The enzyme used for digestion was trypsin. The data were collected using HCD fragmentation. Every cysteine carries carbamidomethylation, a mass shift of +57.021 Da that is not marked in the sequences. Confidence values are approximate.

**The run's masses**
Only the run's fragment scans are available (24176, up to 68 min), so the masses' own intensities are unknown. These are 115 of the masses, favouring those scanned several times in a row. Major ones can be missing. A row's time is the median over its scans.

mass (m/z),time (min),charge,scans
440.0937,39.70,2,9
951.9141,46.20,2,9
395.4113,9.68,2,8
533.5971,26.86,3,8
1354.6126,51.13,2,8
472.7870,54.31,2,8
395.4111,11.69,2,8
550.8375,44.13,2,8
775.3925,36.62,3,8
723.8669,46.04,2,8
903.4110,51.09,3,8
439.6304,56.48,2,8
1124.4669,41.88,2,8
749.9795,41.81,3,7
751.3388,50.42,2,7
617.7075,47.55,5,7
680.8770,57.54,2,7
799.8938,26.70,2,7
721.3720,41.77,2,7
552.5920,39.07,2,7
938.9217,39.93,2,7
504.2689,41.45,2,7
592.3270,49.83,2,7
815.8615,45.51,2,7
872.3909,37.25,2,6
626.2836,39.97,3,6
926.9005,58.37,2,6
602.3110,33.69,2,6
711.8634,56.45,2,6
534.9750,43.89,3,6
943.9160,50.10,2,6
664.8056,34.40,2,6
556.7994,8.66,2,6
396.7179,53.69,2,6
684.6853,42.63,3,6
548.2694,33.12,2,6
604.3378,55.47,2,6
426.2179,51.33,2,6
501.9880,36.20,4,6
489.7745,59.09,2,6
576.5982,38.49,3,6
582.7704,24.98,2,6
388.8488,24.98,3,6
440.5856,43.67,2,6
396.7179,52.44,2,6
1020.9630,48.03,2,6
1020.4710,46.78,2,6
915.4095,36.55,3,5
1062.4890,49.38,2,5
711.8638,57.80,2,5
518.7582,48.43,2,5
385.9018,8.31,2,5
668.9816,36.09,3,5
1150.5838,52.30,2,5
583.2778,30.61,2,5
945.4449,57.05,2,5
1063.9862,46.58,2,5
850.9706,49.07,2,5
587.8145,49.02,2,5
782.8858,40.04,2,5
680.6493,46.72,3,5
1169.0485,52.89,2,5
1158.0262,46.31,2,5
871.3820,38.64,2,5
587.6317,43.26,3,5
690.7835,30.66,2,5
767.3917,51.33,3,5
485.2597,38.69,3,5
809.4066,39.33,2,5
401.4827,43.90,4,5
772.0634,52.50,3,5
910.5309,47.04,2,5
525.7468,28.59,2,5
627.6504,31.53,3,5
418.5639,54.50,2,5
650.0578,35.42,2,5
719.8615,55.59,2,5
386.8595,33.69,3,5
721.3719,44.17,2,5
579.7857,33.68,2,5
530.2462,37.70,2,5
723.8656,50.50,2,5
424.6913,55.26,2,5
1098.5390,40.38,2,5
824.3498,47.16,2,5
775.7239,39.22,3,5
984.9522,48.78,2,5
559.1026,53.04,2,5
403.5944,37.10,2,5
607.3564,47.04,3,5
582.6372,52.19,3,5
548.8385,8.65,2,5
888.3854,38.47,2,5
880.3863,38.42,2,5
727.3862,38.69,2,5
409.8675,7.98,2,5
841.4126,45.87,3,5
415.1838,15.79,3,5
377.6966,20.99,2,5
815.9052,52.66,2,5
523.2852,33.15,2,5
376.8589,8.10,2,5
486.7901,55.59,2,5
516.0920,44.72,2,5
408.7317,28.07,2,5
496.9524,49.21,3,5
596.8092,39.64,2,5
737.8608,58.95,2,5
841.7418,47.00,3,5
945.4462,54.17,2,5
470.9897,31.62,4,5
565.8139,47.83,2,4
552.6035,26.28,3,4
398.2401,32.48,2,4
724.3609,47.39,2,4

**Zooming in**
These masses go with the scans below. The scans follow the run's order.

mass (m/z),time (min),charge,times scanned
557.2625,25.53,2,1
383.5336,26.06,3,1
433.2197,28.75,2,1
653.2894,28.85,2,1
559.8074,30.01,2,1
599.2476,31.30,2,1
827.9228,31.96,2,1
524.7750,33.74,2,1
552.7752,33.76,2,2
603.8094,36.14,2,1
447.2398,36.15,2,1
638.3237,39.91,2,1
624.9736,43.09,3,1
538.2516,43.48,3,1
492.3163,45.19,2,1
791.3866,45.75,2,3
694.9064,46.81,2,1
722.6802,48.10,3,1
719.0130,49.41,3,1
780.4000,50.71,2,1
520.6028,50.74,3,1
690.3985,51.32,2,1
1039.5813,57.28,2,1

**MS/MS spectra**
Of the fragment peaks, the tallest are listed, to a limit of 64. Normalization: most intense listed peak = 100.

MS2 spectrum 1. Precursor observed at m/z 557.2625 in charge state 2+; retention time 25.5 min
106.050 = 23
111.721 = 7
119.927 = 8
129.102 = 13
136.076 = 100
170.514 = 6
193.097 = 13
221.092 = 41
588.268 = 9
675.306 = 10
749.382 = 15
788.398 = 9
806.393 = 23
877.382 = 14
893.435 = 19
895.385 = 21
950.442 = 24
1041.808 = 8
Peaks accounted for:
y7: 806.393
y8 +S: 893.435
y9 +G: 950.442
b2 +YG: 221.092
y1-H2O: 129.102
y7-H2O: 788.398
a2: 193.097
immonium Y: 136.076
Possible sequences:
1. YGSETWAATK | 70%

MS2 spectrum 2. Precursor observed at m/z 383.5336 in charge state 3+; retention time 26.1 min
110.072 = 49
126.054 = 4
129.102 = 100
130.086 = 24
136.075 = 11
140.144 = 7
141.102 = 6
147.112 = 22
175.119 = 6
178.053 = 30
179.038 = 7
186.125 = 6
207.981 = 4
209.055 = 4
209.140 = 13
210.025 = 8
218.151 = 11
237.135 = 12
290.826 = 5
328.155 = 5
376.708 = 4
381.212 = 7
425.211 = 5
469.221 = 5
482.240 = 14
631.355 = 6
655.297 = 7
Peaks accounted for:
y1 +K: 147.112
y2 +A: 218.151
y3 +Y: 381.212
y5 +HL: 631.355
y7++ +SM: 425.211
y9++ +GG: 482.240
b2 +GK: 186.125
b7: 655.297
b7++: 328.155
y1-H2O: 129.102
y1-NH3: 130.086
internal SMHL: 469.221
immonium H: 110.072
immonium Y: 136.075
Possible sequences:
1. GKGGSMHLYAK | 99%

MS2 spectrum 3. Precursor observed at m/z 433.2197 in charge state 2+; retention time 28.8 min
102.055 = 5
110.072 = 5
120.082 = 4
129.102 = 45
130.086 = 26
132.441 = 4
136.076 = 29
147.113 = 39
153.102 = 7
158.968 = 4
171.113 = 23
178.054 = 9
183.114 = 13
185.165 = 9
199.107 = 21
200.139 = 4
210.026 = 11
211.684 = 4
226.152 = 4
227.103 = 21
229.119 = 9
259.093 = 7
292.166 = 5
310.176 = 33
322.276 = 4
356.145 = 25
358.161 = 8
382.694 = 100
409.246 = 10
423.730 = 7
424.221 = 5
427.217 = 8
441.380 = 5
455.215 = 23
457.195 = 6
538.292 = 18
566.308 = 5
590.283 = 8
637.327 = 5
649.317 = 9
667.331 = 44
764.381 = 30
Peaks accounted for:
y1 +K: 147.113
y2 +Y: 310.176
y3 +V: 409.246
y4 +E: 538.292
y5 +E: 667.331
y6 +P: 764.381
y6++: 382.694
b2 +TP: 199.107
b4 +EE: 457.195
y1-H2O: 129.102
y1-NH3: 130.086
y2-H2O: 292.166
y5-H2O: 649.317
a2: 171.113
precursor-H2O++: 424.221
internal PE: 227.103
internal EV: 229.119
internal EE: 259.093
internal PEE: 356.145
internal EEV: 358.161
internal PEEV: 455.215
immonium E: 102.055
immonium Y: 136.076
Possible sequences:
1. TPEEVYK | 99%

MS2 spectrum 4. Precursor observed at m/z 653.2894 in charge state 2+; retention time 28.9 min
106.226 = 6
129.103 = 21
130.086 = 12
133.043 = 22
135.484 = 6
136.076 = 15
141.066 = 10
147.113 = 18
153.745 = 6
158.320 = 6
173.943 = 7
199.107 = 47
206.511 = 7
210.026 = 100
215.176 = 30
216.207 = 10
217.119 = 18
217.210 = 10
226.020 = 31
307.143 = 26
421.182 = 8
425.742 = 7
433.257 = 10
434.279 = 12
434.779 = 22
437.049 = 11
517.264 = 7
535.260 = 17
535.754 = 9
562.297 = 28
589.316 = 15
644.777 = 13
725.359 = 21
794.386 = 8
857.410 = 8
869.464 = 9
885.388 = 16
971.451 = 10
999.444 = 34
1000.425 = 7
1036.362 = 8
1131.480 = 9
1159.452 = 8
Peaks accounted for:
y1 +K: 147.113
y2 +C: 307.143
y3 +N: 421.182
b3 +RLY: 433.257
b4 +E: 562.297
b5 +Y: 725.359
b6 +C: 885.388
b7 +N: 999.444
b8 +C: 1159.452
y1-H2O: 129.103
y1-NH3: 130.086
y8-H2O: 1131.480
precursor-NH3++: 644.777
immonium C(cam): 133.043
immonium Y: 136.076
Possible sequences:
1. RLYEYCNCK | 99%

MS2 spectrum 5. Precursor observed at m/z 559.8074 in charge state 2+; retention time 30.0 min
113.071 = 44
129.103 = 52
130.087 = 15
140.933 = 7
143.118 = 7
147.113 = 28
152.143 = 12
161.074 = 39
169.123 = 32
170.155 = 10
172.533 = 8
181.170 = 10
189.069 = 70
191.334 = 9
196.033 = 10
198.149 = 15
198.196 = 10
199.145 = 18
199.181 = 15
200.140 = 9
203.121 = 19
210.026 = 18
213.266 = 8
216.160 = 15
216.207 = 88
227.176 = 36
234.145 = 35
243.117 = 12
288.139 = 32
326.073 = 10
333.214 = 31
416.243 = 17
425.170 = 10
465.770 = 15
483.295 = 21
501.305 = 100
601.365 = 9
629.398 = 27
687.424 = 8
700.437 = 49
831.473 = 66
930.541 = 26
Peaks accounted for:
y1 +K: 147.113
y5: 501.305
y6 +K: 629.398
y7 +A: 700.437
y8 +M: 831.473
y8++: 416.243
y9 +V: 930.541
y9++: 465.770
b2 +GM: 189.069
b3 +V: 288.139
y1-H2O: 129.103
y1-NH3: 130.087
y5-H2O: 483.295
a2: 161.074
internal AK: 200.140
Possible sequences:
1. GMVMAKPGTVK | 99%

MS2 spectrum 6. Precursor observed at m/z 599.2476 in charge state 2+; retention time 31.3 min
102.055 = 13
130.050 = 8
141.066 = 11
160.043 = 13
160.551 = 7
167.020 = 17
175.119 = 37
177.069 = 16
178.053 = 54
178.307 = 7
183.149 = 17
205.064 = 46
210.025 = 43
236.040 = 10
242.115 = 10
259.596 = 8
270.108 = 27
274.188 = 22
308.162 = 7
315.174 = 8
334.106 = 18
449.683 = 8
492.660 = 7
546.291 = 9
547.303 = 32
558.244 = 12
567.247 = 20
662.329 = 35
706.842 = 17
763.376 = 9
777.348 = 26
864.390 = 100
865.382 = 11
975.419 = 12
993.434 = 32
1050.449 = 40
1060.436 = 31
Peaks accounted for:
y1 +R: 175.119
y2 +V: 274.188
y4 +CI: 547.303
y5 +D: 662.329
y7 +SD: 864.390
y8 +E: 993.434
y9 +G: 1050.449
b2 +M(ox)G: 205.064
b3 +E: 334.106
y8-H2O: 975.419
b2-CH4SO: 141.066
b3-CH4SO: 270.108
a2: 177.069
precursor-CH4SO++: 567.247
immonium E: 102.055
Possible sequences:
1. M(ox)GESDDCIVR | 99%

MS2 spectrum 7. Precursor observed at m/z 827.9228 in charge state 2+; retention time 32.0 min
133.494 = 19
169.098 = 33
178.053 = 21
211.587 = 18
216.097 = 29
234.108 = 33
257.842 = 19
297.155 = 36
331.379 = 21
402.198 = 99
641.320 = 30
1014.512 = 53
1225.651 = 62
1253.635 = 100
Peaks accounted for:
y2 +QS: 234.108
y4 +PA: 402.198
y7 +PAA: 641.320
b10: 1014.512
b13 +PAA: 1253.635
y2-H2O: 216.097
a13: 1225.651
internal AP: 169.098
internal PAQ: 297.155
Possible sequences:
1. IREEAAATTAPAAPAQS | 60%

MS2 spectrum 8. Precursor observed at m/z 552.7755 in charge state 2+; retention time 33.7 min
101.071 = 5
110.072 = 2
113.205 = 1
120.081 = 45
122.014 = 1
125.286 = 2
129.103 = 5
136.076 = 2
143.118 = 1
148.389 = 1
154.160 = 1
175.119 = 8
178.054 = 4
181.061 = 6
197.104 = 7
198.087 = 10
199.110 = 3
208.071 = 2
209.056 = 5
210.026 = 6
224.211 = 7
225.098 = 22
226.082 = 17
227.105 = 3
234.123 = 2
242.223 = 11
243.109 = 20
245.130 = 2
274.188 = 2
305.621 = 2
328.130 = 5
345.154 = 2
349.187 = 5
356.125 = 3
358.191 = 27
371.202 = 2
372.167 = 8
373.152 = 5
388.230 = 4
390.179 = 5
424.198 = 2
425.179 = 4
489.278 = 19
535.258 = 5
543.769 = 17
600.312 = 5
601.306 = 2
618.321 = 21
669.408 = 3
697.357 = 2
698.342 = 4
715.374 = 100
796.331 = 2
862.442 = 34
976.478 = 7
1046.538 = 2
Peaks accounted for:
y1 +R: 175.119
y2 +V: 274.188
y3 +N: 388.230
y4 +T: 489.278
y5 +E: 618.321
y6 +P: 715.374
y6++: 358.191
y7 +F: 862.442
y8 +N: 976.478
b2 +QN: 243.109
b3 +F: 390.179
y3-NH3: 371.202
y5-H2O: 600.312
y6-H2O: 697.357
y6-NH3: 698.342
y6-H2O++: 349.187
b2-H2O: 225.098
b2-NH3: 226.082
b3-H2O: 372.167
b3-NH3: 373.152
a1: 101.071
precursor-H2O++: 543.769
internal PE-CO: 199.110
internal PE: 227.105
internal FP: 245.130
immonium F: 120.081
Possible sequences:
1. QNFPETNVR | 99%

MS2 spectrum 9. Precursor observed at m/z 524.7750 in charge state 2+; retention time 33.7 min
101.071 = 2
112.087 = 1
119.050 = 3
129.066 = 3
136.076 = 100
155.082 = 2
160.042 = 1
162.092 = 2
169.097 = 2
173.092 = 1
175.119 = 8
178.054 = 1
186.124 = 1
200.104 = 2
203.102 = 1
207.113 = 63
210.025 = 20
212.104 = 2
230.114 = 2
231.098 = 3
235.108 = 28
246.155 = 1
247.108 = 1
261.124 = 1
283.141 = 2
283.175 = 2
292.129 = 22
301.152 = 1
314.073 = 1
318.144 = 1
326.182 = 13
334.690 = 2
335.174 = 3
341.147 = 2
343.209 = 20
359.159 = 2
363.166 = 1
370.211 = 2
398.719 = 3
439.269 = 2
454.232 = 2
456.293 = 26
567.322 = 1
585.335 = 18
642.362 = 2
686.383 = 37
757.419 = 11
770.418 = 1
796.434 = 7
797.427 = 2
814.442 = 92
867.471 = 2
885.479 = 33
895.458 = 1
Peaks accounted for:
y1 +R: 175.119
y2 +A: 246.155
y3 +P: 343.209
y4 +L: 456.293
y5 +E: 585.335
y6 +T: 686.383
y7 +A: 757.419
y8 +G: 814.442
y9 +A: 885.479
b2 +YA: 235.108
b3 +G: 292.129
b4 +A: 363.166
y3-NH3: 326.182
y4-NH3: 439.269
y5-H2O: 567.322
y6-H2O++: 334.690
y7-H2O++: 370.211
y8-H2O: 796.434
y8-H2O++: 398.719
y9-H2O: 867.471
a2: 207.113
a4: 335.174
internal AG-CO: 101.071
internal AG: 129.066
internal AT-H2O: 155.082
internal PA: 169.097
internal AT: 173.092
internal AGA: 200.104
internal TE-CO: 203.102
internal GAT-H2O: 212.104
internal GAT: 230.114
internal TE: 231.098
internal AGAT: 301.152
internal GATE: 359.159
immonium R-NH3: 112.087
immonium Y: 136.076
Possible sequences:
1. YAGATELPAR | 99%

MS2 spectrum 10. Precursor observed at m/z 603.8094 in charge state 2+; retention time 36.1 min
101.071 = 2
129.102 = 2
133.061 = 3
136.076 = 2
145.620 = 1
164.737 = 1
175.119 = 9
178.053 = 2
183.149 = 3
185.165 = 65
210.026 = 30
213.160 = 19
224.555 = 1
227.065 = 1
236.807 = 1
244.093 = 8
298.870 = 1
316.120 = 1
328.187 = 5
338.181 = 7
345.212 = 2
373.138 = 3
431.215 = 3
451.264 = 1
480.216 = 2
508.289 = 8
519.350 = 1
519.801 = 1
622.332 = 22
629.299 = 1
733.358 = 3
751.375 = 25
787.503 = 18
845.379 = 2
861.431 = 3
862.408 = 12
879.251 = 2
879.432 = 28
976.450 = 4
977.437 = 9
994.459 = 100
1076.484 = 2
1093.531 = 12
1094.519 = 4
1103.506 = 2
Peaks accounted for:
y1 +R: 175.119
y2 +Y: 338.181
y3 +L: 451.264
y4 +G: 508.289
y5 +N: 622.332
y6 +E: 751.375
y7 +Q: 879.432
y8 +D: 994.459
y9 +V: 1093.531
b2 +LV: 213.160
b3 +D: 328.187
y6-H2O: 733.358
y7-NH3: 862.408
y7-H2O++: 431.215
y8-H2O: 976.450
y8-NH3: 977.437
a2: 185.165
internal DQ: 244.093
internal DQE: 373.138
immonium Q: 101.071
immonium Y: 136.076
Possible sequences:
1. LVDQENGLYR | 99%

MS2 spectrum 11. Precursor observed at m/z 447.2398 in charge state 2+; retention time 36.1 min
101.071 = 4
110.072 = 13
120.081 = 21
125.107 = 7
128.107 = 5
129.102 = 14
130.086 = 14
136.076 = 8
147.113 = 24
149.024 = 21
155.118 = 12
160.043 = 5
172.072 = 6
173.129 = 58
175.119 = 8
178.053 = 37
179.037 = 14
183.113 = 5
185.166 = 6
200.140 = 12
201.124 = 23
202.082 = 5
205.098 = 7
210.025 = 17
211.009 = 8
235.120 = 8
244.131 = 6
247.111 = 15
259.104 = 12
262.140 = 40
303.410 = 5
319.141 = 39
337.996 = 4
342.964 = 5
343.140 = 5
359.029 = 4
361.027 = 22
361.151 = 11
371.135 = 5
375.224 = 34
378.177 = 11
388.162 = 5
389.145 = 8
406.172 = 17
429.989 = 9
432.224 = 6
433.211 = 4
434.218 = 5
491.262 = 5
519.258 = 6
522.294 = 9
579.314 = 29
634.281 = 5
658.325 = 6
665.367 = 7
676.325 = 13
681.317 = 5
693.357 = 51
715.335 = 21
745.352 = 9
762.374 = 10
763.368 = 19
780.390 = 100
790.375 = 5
Peaks accounted for:
y1 +K: 147.113
y2 +D: 262.140
y3 +I: 375.224
y4 +F: 522.294
y5 +G: 579.314
y6 +N: 693.357
y7 +S: 780.390
b2 +LS: 201.124
b5 +NGF: 519.258
y1-H2O: 129.102
y1-NH3: 130.086
y2-H2O: 244.131
y6-NH3: 676.325
y7-H2O: 762.374
y7-NH3: 763.368
b2-H2O: 183.113
a2: 173.129
a5: 491.262
internal NG: 172.072
internal SN: 202.082
internal GF: 205.098
internal SNG: 259.104
internal NGF: 319.141
internal SNGF: 406.172
internal NGFI: 432.224
internal GFID: 433.211
immonium F: 120.081
Possible sequences:
1. LSNGFIDK | 99%

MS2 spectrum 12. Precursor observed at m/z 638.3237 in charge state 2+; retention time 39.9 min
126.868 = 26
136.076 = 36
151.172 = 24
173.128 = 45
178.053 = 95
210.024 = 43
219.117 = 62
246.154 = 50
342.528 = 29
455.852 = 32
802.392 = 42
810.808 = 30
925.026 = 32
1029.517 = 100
Peaks accounted for:
y2 +AR: 246.154
y10: 1029.517
b8: 802.392
a2: 219.117
Possible sequences:
1. M(ox)VGGIAQEIDAR | 90%

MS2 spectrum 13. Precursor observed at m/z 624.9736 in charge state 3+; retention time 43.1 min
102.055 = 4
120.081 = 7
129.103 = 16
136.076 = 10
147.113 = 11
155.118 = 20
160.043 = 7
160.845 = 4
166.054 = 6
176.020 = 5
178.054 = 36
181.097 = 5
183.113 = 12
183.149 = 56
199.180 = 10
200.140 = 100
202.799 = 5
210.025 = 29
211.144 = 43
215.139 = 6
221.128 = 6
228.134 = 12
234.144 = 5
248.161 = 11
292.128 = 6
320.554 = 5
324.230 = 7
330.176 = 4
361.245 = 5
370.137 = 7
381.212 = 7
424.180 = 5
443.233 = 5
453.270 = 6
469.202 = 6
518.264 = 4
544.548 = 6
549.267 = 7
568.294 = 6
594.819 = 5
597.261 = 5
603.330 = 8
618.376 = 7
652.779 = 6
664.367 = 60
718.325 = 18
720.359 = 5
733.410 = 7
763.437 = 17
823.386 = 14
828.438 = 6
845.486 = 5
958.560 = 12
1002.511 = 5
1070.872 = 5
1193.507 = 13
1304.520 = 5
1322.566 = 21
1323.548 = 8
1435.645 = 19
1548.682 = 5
Peaks accounted for:
y1 +K: 147.113
y2 +T: 248.161
y3 +I: 361.245
y5 +EK: 618.376
y6 +D: 733.410
y10: 1193.507
y10++: 597.261
y11 +E: 1322.566
y12 +I: 1435.645
y12++: 718.325
y14++ +PI: 823.386
y14+++: 549.267
b2 +NI: 228.134
y1-H2O: 129.103
y11-H2O++: 652.779
a2: 200.140
internal IPI: 324.230
internal PIIE: 453.270
internal PIIED: 568.294
immonium E: 102.055
Possible sequences:
1. NIPIIEDDDDDEKITK | 99%

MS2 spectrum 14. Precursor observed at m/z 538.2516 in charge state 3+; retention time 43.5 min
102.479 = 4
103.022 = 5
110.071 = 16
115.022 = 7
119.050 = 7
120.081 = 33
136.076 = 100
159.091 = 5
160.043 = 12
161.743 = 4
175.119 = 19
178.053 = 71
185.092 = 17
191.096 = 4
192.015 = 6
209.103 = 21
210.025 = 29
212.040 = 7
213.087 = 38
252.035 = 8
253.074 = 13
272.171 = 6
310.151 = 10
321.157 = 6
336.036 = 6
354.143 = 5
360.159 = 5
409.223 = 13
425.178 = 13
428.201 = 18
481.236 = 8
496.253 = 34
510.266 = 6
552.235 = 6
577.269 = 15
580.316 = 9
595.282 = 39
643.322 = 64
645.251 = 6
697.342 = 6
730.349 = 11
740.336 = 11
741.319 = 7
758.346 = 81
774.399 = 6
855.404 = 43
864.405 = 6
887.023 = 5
Peaks accounted for:
y1 +R: 175.119
y3 +AY: 409.223
y4 +S: 496.253
y5 +F: 643.322
b2 +AH: 209.103
b3 +T: 310.151
b4 +D: 425.178
b6 +IG: 595.282
b7 +Y: 758.346
b8 +P: 855.404
b8++: 428.201
y2-NH3: 321.157
y6-NH3: 741.319
b2-H2O: 191.096
b6-H2O: 577.269
b7-H2O: 740.336
a7: 730.349
internal PD-CO: 185.092
internal PD: 213.087
internal HTD: 354.143
immonium H: 110.071
immonium F: 120.081
immonium Y: 136.076
Possible sequences:
1. AHTDIGYPDFSAYR | 99%

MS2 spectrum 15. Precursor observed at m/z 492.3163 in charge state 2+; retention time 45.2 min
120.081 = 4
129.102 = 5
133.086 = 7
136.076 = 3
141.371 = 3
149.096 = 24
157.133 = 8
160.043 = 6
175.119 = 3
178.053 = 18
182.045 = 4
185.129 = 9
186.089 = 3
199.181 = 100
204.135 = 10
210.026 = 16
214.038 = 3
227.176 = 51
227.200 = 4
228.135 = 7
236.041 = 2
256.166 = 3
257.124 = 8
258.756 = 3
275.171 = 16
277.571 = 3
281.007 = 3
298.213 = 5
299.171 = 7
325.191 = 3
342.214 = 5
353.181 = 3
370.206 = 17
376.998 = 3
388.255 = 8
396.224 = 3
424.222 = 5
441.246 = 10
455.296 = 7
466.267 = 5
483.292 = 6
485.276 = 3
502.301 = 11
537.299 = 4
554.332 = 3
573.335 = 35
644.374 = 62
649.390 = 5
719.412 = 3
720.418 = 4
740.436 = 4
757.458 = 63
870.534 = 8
Peaks accounted for:
y2 +GK: 204.135
y3 +A: 275.171
y4 +L: 388.255
y5 +N: 502.301
y6 +A: 573.335
y7 +A: 644.374
y8 +I: 757.458
y9 +L: 870.534
b2 +LL: 227.176
y1-H2O: 129.102
y5-NH3: 485.276
y8-NH3: 740.436
a2: 199.181
internal IA-CO: 157.133
internal IA: 185.129
internal AN: 186.089
internal NL: 228.135
internal IAA: 256.166
internal AAN: 257.124
internal LIA: 298.213
internal ANL: 299.171
internal IAAN: 370.206
Possible sequences:
1. LLIAANLAGK | 99%

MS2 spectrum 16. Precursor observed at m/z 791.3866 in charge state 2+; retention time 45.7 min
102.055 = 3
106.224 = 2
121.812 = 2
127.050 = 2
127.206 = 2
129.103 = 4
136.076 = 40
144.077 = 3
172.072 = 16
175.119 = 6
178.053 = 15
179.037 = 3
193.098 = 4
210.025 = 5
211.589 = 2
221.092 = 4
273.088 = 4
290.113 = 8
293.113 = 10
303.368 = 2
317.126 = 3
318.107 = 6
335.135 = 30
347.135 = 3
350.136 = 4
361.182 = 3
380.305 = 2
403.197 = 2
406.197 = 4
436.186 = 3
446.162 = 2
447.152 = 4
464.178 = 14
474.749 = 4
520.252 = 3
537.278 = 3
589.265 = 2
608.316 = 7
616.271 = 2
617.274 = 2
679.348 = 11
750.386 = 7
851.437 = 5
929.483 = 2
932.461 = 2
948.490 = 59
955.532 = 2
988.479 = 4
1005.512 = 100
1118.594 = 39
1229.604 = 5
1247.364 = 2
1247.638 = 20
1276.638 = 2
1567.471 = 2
Peaks accounted for:
y1 +R: 175.119
y4 +NFT: 537.278
y5 +A: 608.316
y6 +A: 679.348
y7 +A: 750.386
y8 +T: 851.437
y9 +P: 948.490
y9++: 474.749
y10 +G: 1005.512
y11 +L: 1118.594
y12 +E: 1247.638
b2 +NG: 172.072
b3 +Y: 335.135
b4 +E: 464.178
y4-NH3: 520.252
y10-NH3: 988.479
b3-H2O: 317.126
b3-NH3: 318.107
b4-NH3: 447.152
b6-H2O: 616.271
a2: 144.077
a4: 436.186
internal GY-CO: 193.098
internal GY: 221.092
internal YE: 293.113
internal GYE: 350.136
internal YEL: 406.197
immonium E: 102.055
immonium Y: 136.076
Possible sequences:
1. NGYELGPTAAANFTR | 99%

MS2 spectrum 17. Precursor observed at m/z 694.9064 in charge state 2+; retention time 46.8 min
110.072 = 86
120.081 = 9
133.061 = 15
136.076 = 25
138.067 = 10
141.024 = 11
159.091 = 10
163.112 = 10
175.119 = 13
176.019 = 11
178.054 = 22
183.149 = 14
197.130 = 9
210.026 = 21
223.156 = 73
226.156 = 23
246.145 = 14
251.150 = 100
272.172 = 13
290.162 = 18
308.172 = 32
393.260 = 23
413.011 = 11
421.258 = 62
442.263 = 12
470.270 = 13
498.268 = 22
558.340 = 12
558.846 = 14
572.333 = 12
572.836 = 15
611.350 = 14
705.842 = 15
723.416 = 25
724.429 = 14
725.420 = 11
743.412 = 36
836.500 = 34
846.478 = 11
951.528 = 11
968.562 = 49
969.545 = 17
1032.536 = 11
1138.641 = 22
Peaks accounted for:
y1 +N: 133.061
y2 +I: 246.145
y4 +PV: 442.263
y7 +PFG: 743.412
y9 +PK: 968.562
y11 +GI: 1138.641
b2 +HL: 251.150
b3 +G: 308.172
b4 +I: 421.258
b11++: 572.333
y9-NH3: 951.528
b3-H2O: 290.162
a2: 223.156
a4: 393.260
internal PV: 197.130
internal PK: 226.156
internal PFGPV: 498.268
immonium H: 110.072
immonium F: 120.081
b11++ 13C: 572.836
Possible sequences:
1. HLGIPKPFGPVIN | 99%

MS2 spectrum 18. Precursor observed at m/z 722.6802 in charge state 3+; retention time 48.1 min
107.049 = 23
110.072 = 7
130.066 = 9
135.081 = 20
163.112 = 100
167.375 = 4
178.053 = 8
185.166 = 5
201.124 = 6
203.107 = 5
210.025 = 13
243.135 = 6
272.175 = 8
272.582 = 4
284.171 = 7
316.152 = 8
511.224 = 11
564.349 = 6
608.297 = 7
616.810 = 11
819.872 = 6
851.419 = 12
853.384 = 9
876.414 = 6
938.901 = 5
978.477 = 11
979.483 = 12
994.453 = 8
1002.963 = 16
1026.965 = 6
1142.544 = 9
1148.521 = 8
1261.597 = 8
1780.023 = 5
Peaks accounted for:
y4: 564.349
y7 +N(deam)GD: 851.419
y8 +Q: 979.483
y9 +Y: 1142.544
y13++: 819.872
y14++ +L: 876.414
b2 +IS: 201.124
b3 +D: 316.152
y10-H2O: 1261.597
immonium H: 110.072
Possible sequences:
1. ISDVLEETHYQN(deam)GDYIIR | 90%

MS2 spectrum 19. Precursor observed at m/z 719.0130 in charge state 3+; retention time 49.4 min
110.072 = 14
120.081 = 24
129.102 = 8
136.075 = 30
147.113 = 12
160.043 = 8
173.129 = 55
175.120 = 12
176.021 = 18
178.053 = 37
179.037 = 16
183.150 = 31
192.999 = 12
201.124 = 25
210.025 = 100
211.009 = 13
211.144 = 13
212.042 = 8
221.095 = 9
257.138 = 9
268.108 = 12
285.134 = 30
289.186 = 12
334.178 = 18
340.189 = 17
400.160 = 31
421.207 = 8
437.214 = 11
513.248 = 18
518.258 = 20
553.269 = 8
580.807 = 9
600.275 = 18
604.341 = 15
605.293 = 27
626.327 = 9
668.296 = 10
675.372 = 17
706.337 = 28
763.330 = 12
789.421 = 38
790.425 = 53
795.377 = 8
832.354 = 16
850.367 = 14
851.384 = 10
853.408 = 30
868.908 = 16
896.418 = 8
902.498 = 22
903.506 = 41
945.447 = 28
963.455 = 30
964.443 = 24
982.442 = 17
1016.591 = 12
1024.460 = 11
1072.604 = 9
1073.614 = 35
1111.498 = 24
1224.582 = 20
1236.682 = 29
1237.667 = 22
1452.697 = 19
Peaks accounted for:
y1 +K: 147.113
y3 +AA: 289.186
y6 +GGD: 518.258
y7 +S: 605.293
y8 +T: 706.337
y9 +F: 853.408
y10 +E: 982.442
b4: 437.214
b5 +Y: 600.275
b6 +Y: 763.330
b7 +S: 850.367
b8 +L: 963.455
y1-H2O: 129.102
y2-NH3: 201.124
y10-H2O: 964.443
b7-H2O: 832.354
b8-H2O: 945.447
internal PLE: 340.189
immonium H: 110.072
immonium F: 120.081
immonium Y: 136.075
Possible sequences:
1. AVEHYYSLPLEFTSGGDAAK | 99%

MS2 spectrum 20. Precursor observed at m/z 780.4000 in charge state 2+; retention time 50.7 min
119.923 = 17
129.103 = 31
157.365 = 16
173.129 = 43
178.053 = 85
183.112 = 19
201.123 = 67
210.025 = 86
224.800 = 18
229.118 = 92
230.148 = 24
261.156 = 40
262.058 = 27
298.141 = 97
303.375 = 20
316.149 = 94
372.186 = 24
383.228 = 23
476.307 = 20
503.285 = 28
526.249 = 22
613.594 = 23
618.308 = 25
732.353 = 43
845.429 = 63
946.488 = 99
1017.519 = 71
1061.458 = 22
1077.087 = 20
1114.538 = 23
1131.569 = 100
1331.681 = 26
Peaks accounted for:
y2 +NK: 261.156
y4 +LE: 503.285
y5 +D: 618.308
y6 +N: 732.353
y7 +L: 845.429
y8 +T: 946.488
y9 +A: 1017.519
y10 +N: 1131.569
y12 +SL: 1331.681
b2 +ID: 229.118
b3 +S: 316.149
y1-H2O: 129.103
y3-H2O: 372.186
y10-NH3: 1114.538
b3-H2O: 298.141
b5-NH3: 526.249
a2: 201.123
Possible sequences:
1. IDSLNATLNDLENK | 99%

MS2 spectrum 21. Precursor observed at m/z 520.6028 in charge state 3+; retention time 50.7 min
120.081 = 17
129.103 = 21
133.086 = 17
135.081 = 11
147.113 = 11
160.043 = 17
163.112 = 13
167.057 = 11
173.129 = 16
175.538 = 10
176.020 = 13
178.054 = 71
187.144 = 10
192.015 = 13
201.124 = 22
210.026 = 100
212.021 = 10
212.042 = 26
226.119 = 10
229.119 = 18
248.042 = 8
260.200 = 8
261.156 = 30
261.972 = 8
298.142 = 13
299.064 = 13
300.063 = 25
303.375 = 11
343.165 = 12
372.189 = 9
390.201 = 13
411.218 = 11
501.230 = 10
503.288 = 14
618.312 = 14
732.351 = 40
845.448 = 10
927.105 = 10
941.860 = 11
Same neutral mass as scan 20, in a different charge state and at about the same time. Recurring here: scan 20's b2, y2, y4, y5, y6 and y7.
Peaks accounted for:
y1 +K: 147.113
y2 +N: 261.156
y3 +E: 390.201
y4 +L: 503.288
y5 +D: 618.312
y6 +N: 732.351
y7 +L: 845.448
b2 +ID: 229.119
y1-H2O: 129.103
y3-H2O: 372.189
b3-H2O: 298.142
b4-H2O: 411.218
a2: 201.124
internal LND: 343.165
Possible sequences:
1. IDSLNATLNDLENK | 99%

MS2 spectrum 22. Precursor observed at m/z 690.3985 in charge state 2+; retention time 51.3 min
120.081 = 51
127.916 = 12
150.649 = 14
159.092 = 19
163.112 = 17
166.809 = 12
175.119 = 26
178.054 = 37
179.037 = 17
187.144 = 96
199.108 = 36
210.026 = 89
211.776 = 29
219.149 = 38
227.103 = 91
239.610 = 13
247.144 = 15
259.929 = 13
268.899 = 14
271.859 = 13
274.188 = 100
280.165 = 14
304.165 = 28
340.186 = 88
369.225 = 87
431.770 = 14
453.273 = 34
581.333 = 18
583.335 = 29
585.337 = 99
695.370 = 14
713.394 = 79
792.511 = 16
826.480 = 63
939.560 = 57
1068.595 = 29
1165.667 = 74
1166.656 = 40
Peaks accounted for:
y1 +R: 175.119
y2 +V: 274.188
y5 +PVD: 585.337
y6 +Q: 713.394
y7 +I: 826.480
y8 +L: 939.560
y9 +E: 1068.595
y10 +P: 1165.667
y10++: 583.335
a2: 187.144
internal PE-CO: 199.108
internal PE: 227.103
internal IPE: 340.186
internal IPEL: 453.273
internal PELIQ: 581.333
Possible sequences:
1. TIPELIQPVDVR | 99%

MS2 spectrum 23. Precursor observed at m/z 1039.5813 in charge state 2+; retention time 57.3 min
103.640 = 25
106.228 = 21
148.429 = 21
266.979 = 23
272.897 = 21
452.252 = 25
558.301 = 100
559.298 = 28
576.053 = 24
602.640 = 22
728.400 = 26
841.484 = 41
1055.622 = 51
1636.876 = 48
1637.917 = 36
Peaks accounted for:
y5: 558.301
y7 +AV: 728.400
y8 +I: 841.484
y10 +TI: 1055.622
y15: 1636.876
Possible sequences:
1. GLGLTPQDQLTIIAVPQASR | 90%

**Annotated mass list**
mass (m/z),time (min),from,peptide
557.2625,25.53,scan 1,YGSETWAATK (uncertain)
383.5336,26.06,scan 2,GKGGSMHLYAK
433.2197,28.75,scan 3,TPEEVYK
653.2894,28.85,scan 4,RLYEYCNCK
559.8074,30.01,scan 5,GMVMAKPGTVK
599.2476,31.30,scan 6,M(ox)GESDDCIVR
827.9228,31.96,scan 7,IREEAAATTAPAAPAQS (uncertain)
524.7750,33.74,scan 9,YAGATELPAR
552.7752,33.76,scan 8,QNFPETNVR
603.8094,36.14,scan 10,LVDQENGLYR
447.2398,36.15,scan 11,LSNGFIDK
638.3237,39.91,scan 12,M(ox)VGGIAQEIDAR
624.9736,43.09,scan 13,NIPIIEDDDDDEKITK
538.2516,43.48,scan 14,AHTDIGYPDFSAYR
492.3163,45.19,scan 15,LLIAANLAGK
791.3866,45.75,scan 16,NGYELGPTAAANFTR
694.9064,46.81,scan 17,HLGIPKPFGPVIN
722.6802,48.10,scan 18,ISDVLEETHYQN(deam)GDYIIR
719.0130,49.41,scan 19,AVEHYYSLPLEFTSGGDAAK
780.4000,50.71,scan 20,IDSLNATLNDLENK
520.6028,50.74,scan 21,IDSLNATLNDLENK
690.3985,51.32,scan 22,TIPELIQPVDVR
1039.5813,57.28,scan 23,GLGLTPQDQLTIIAVPQASR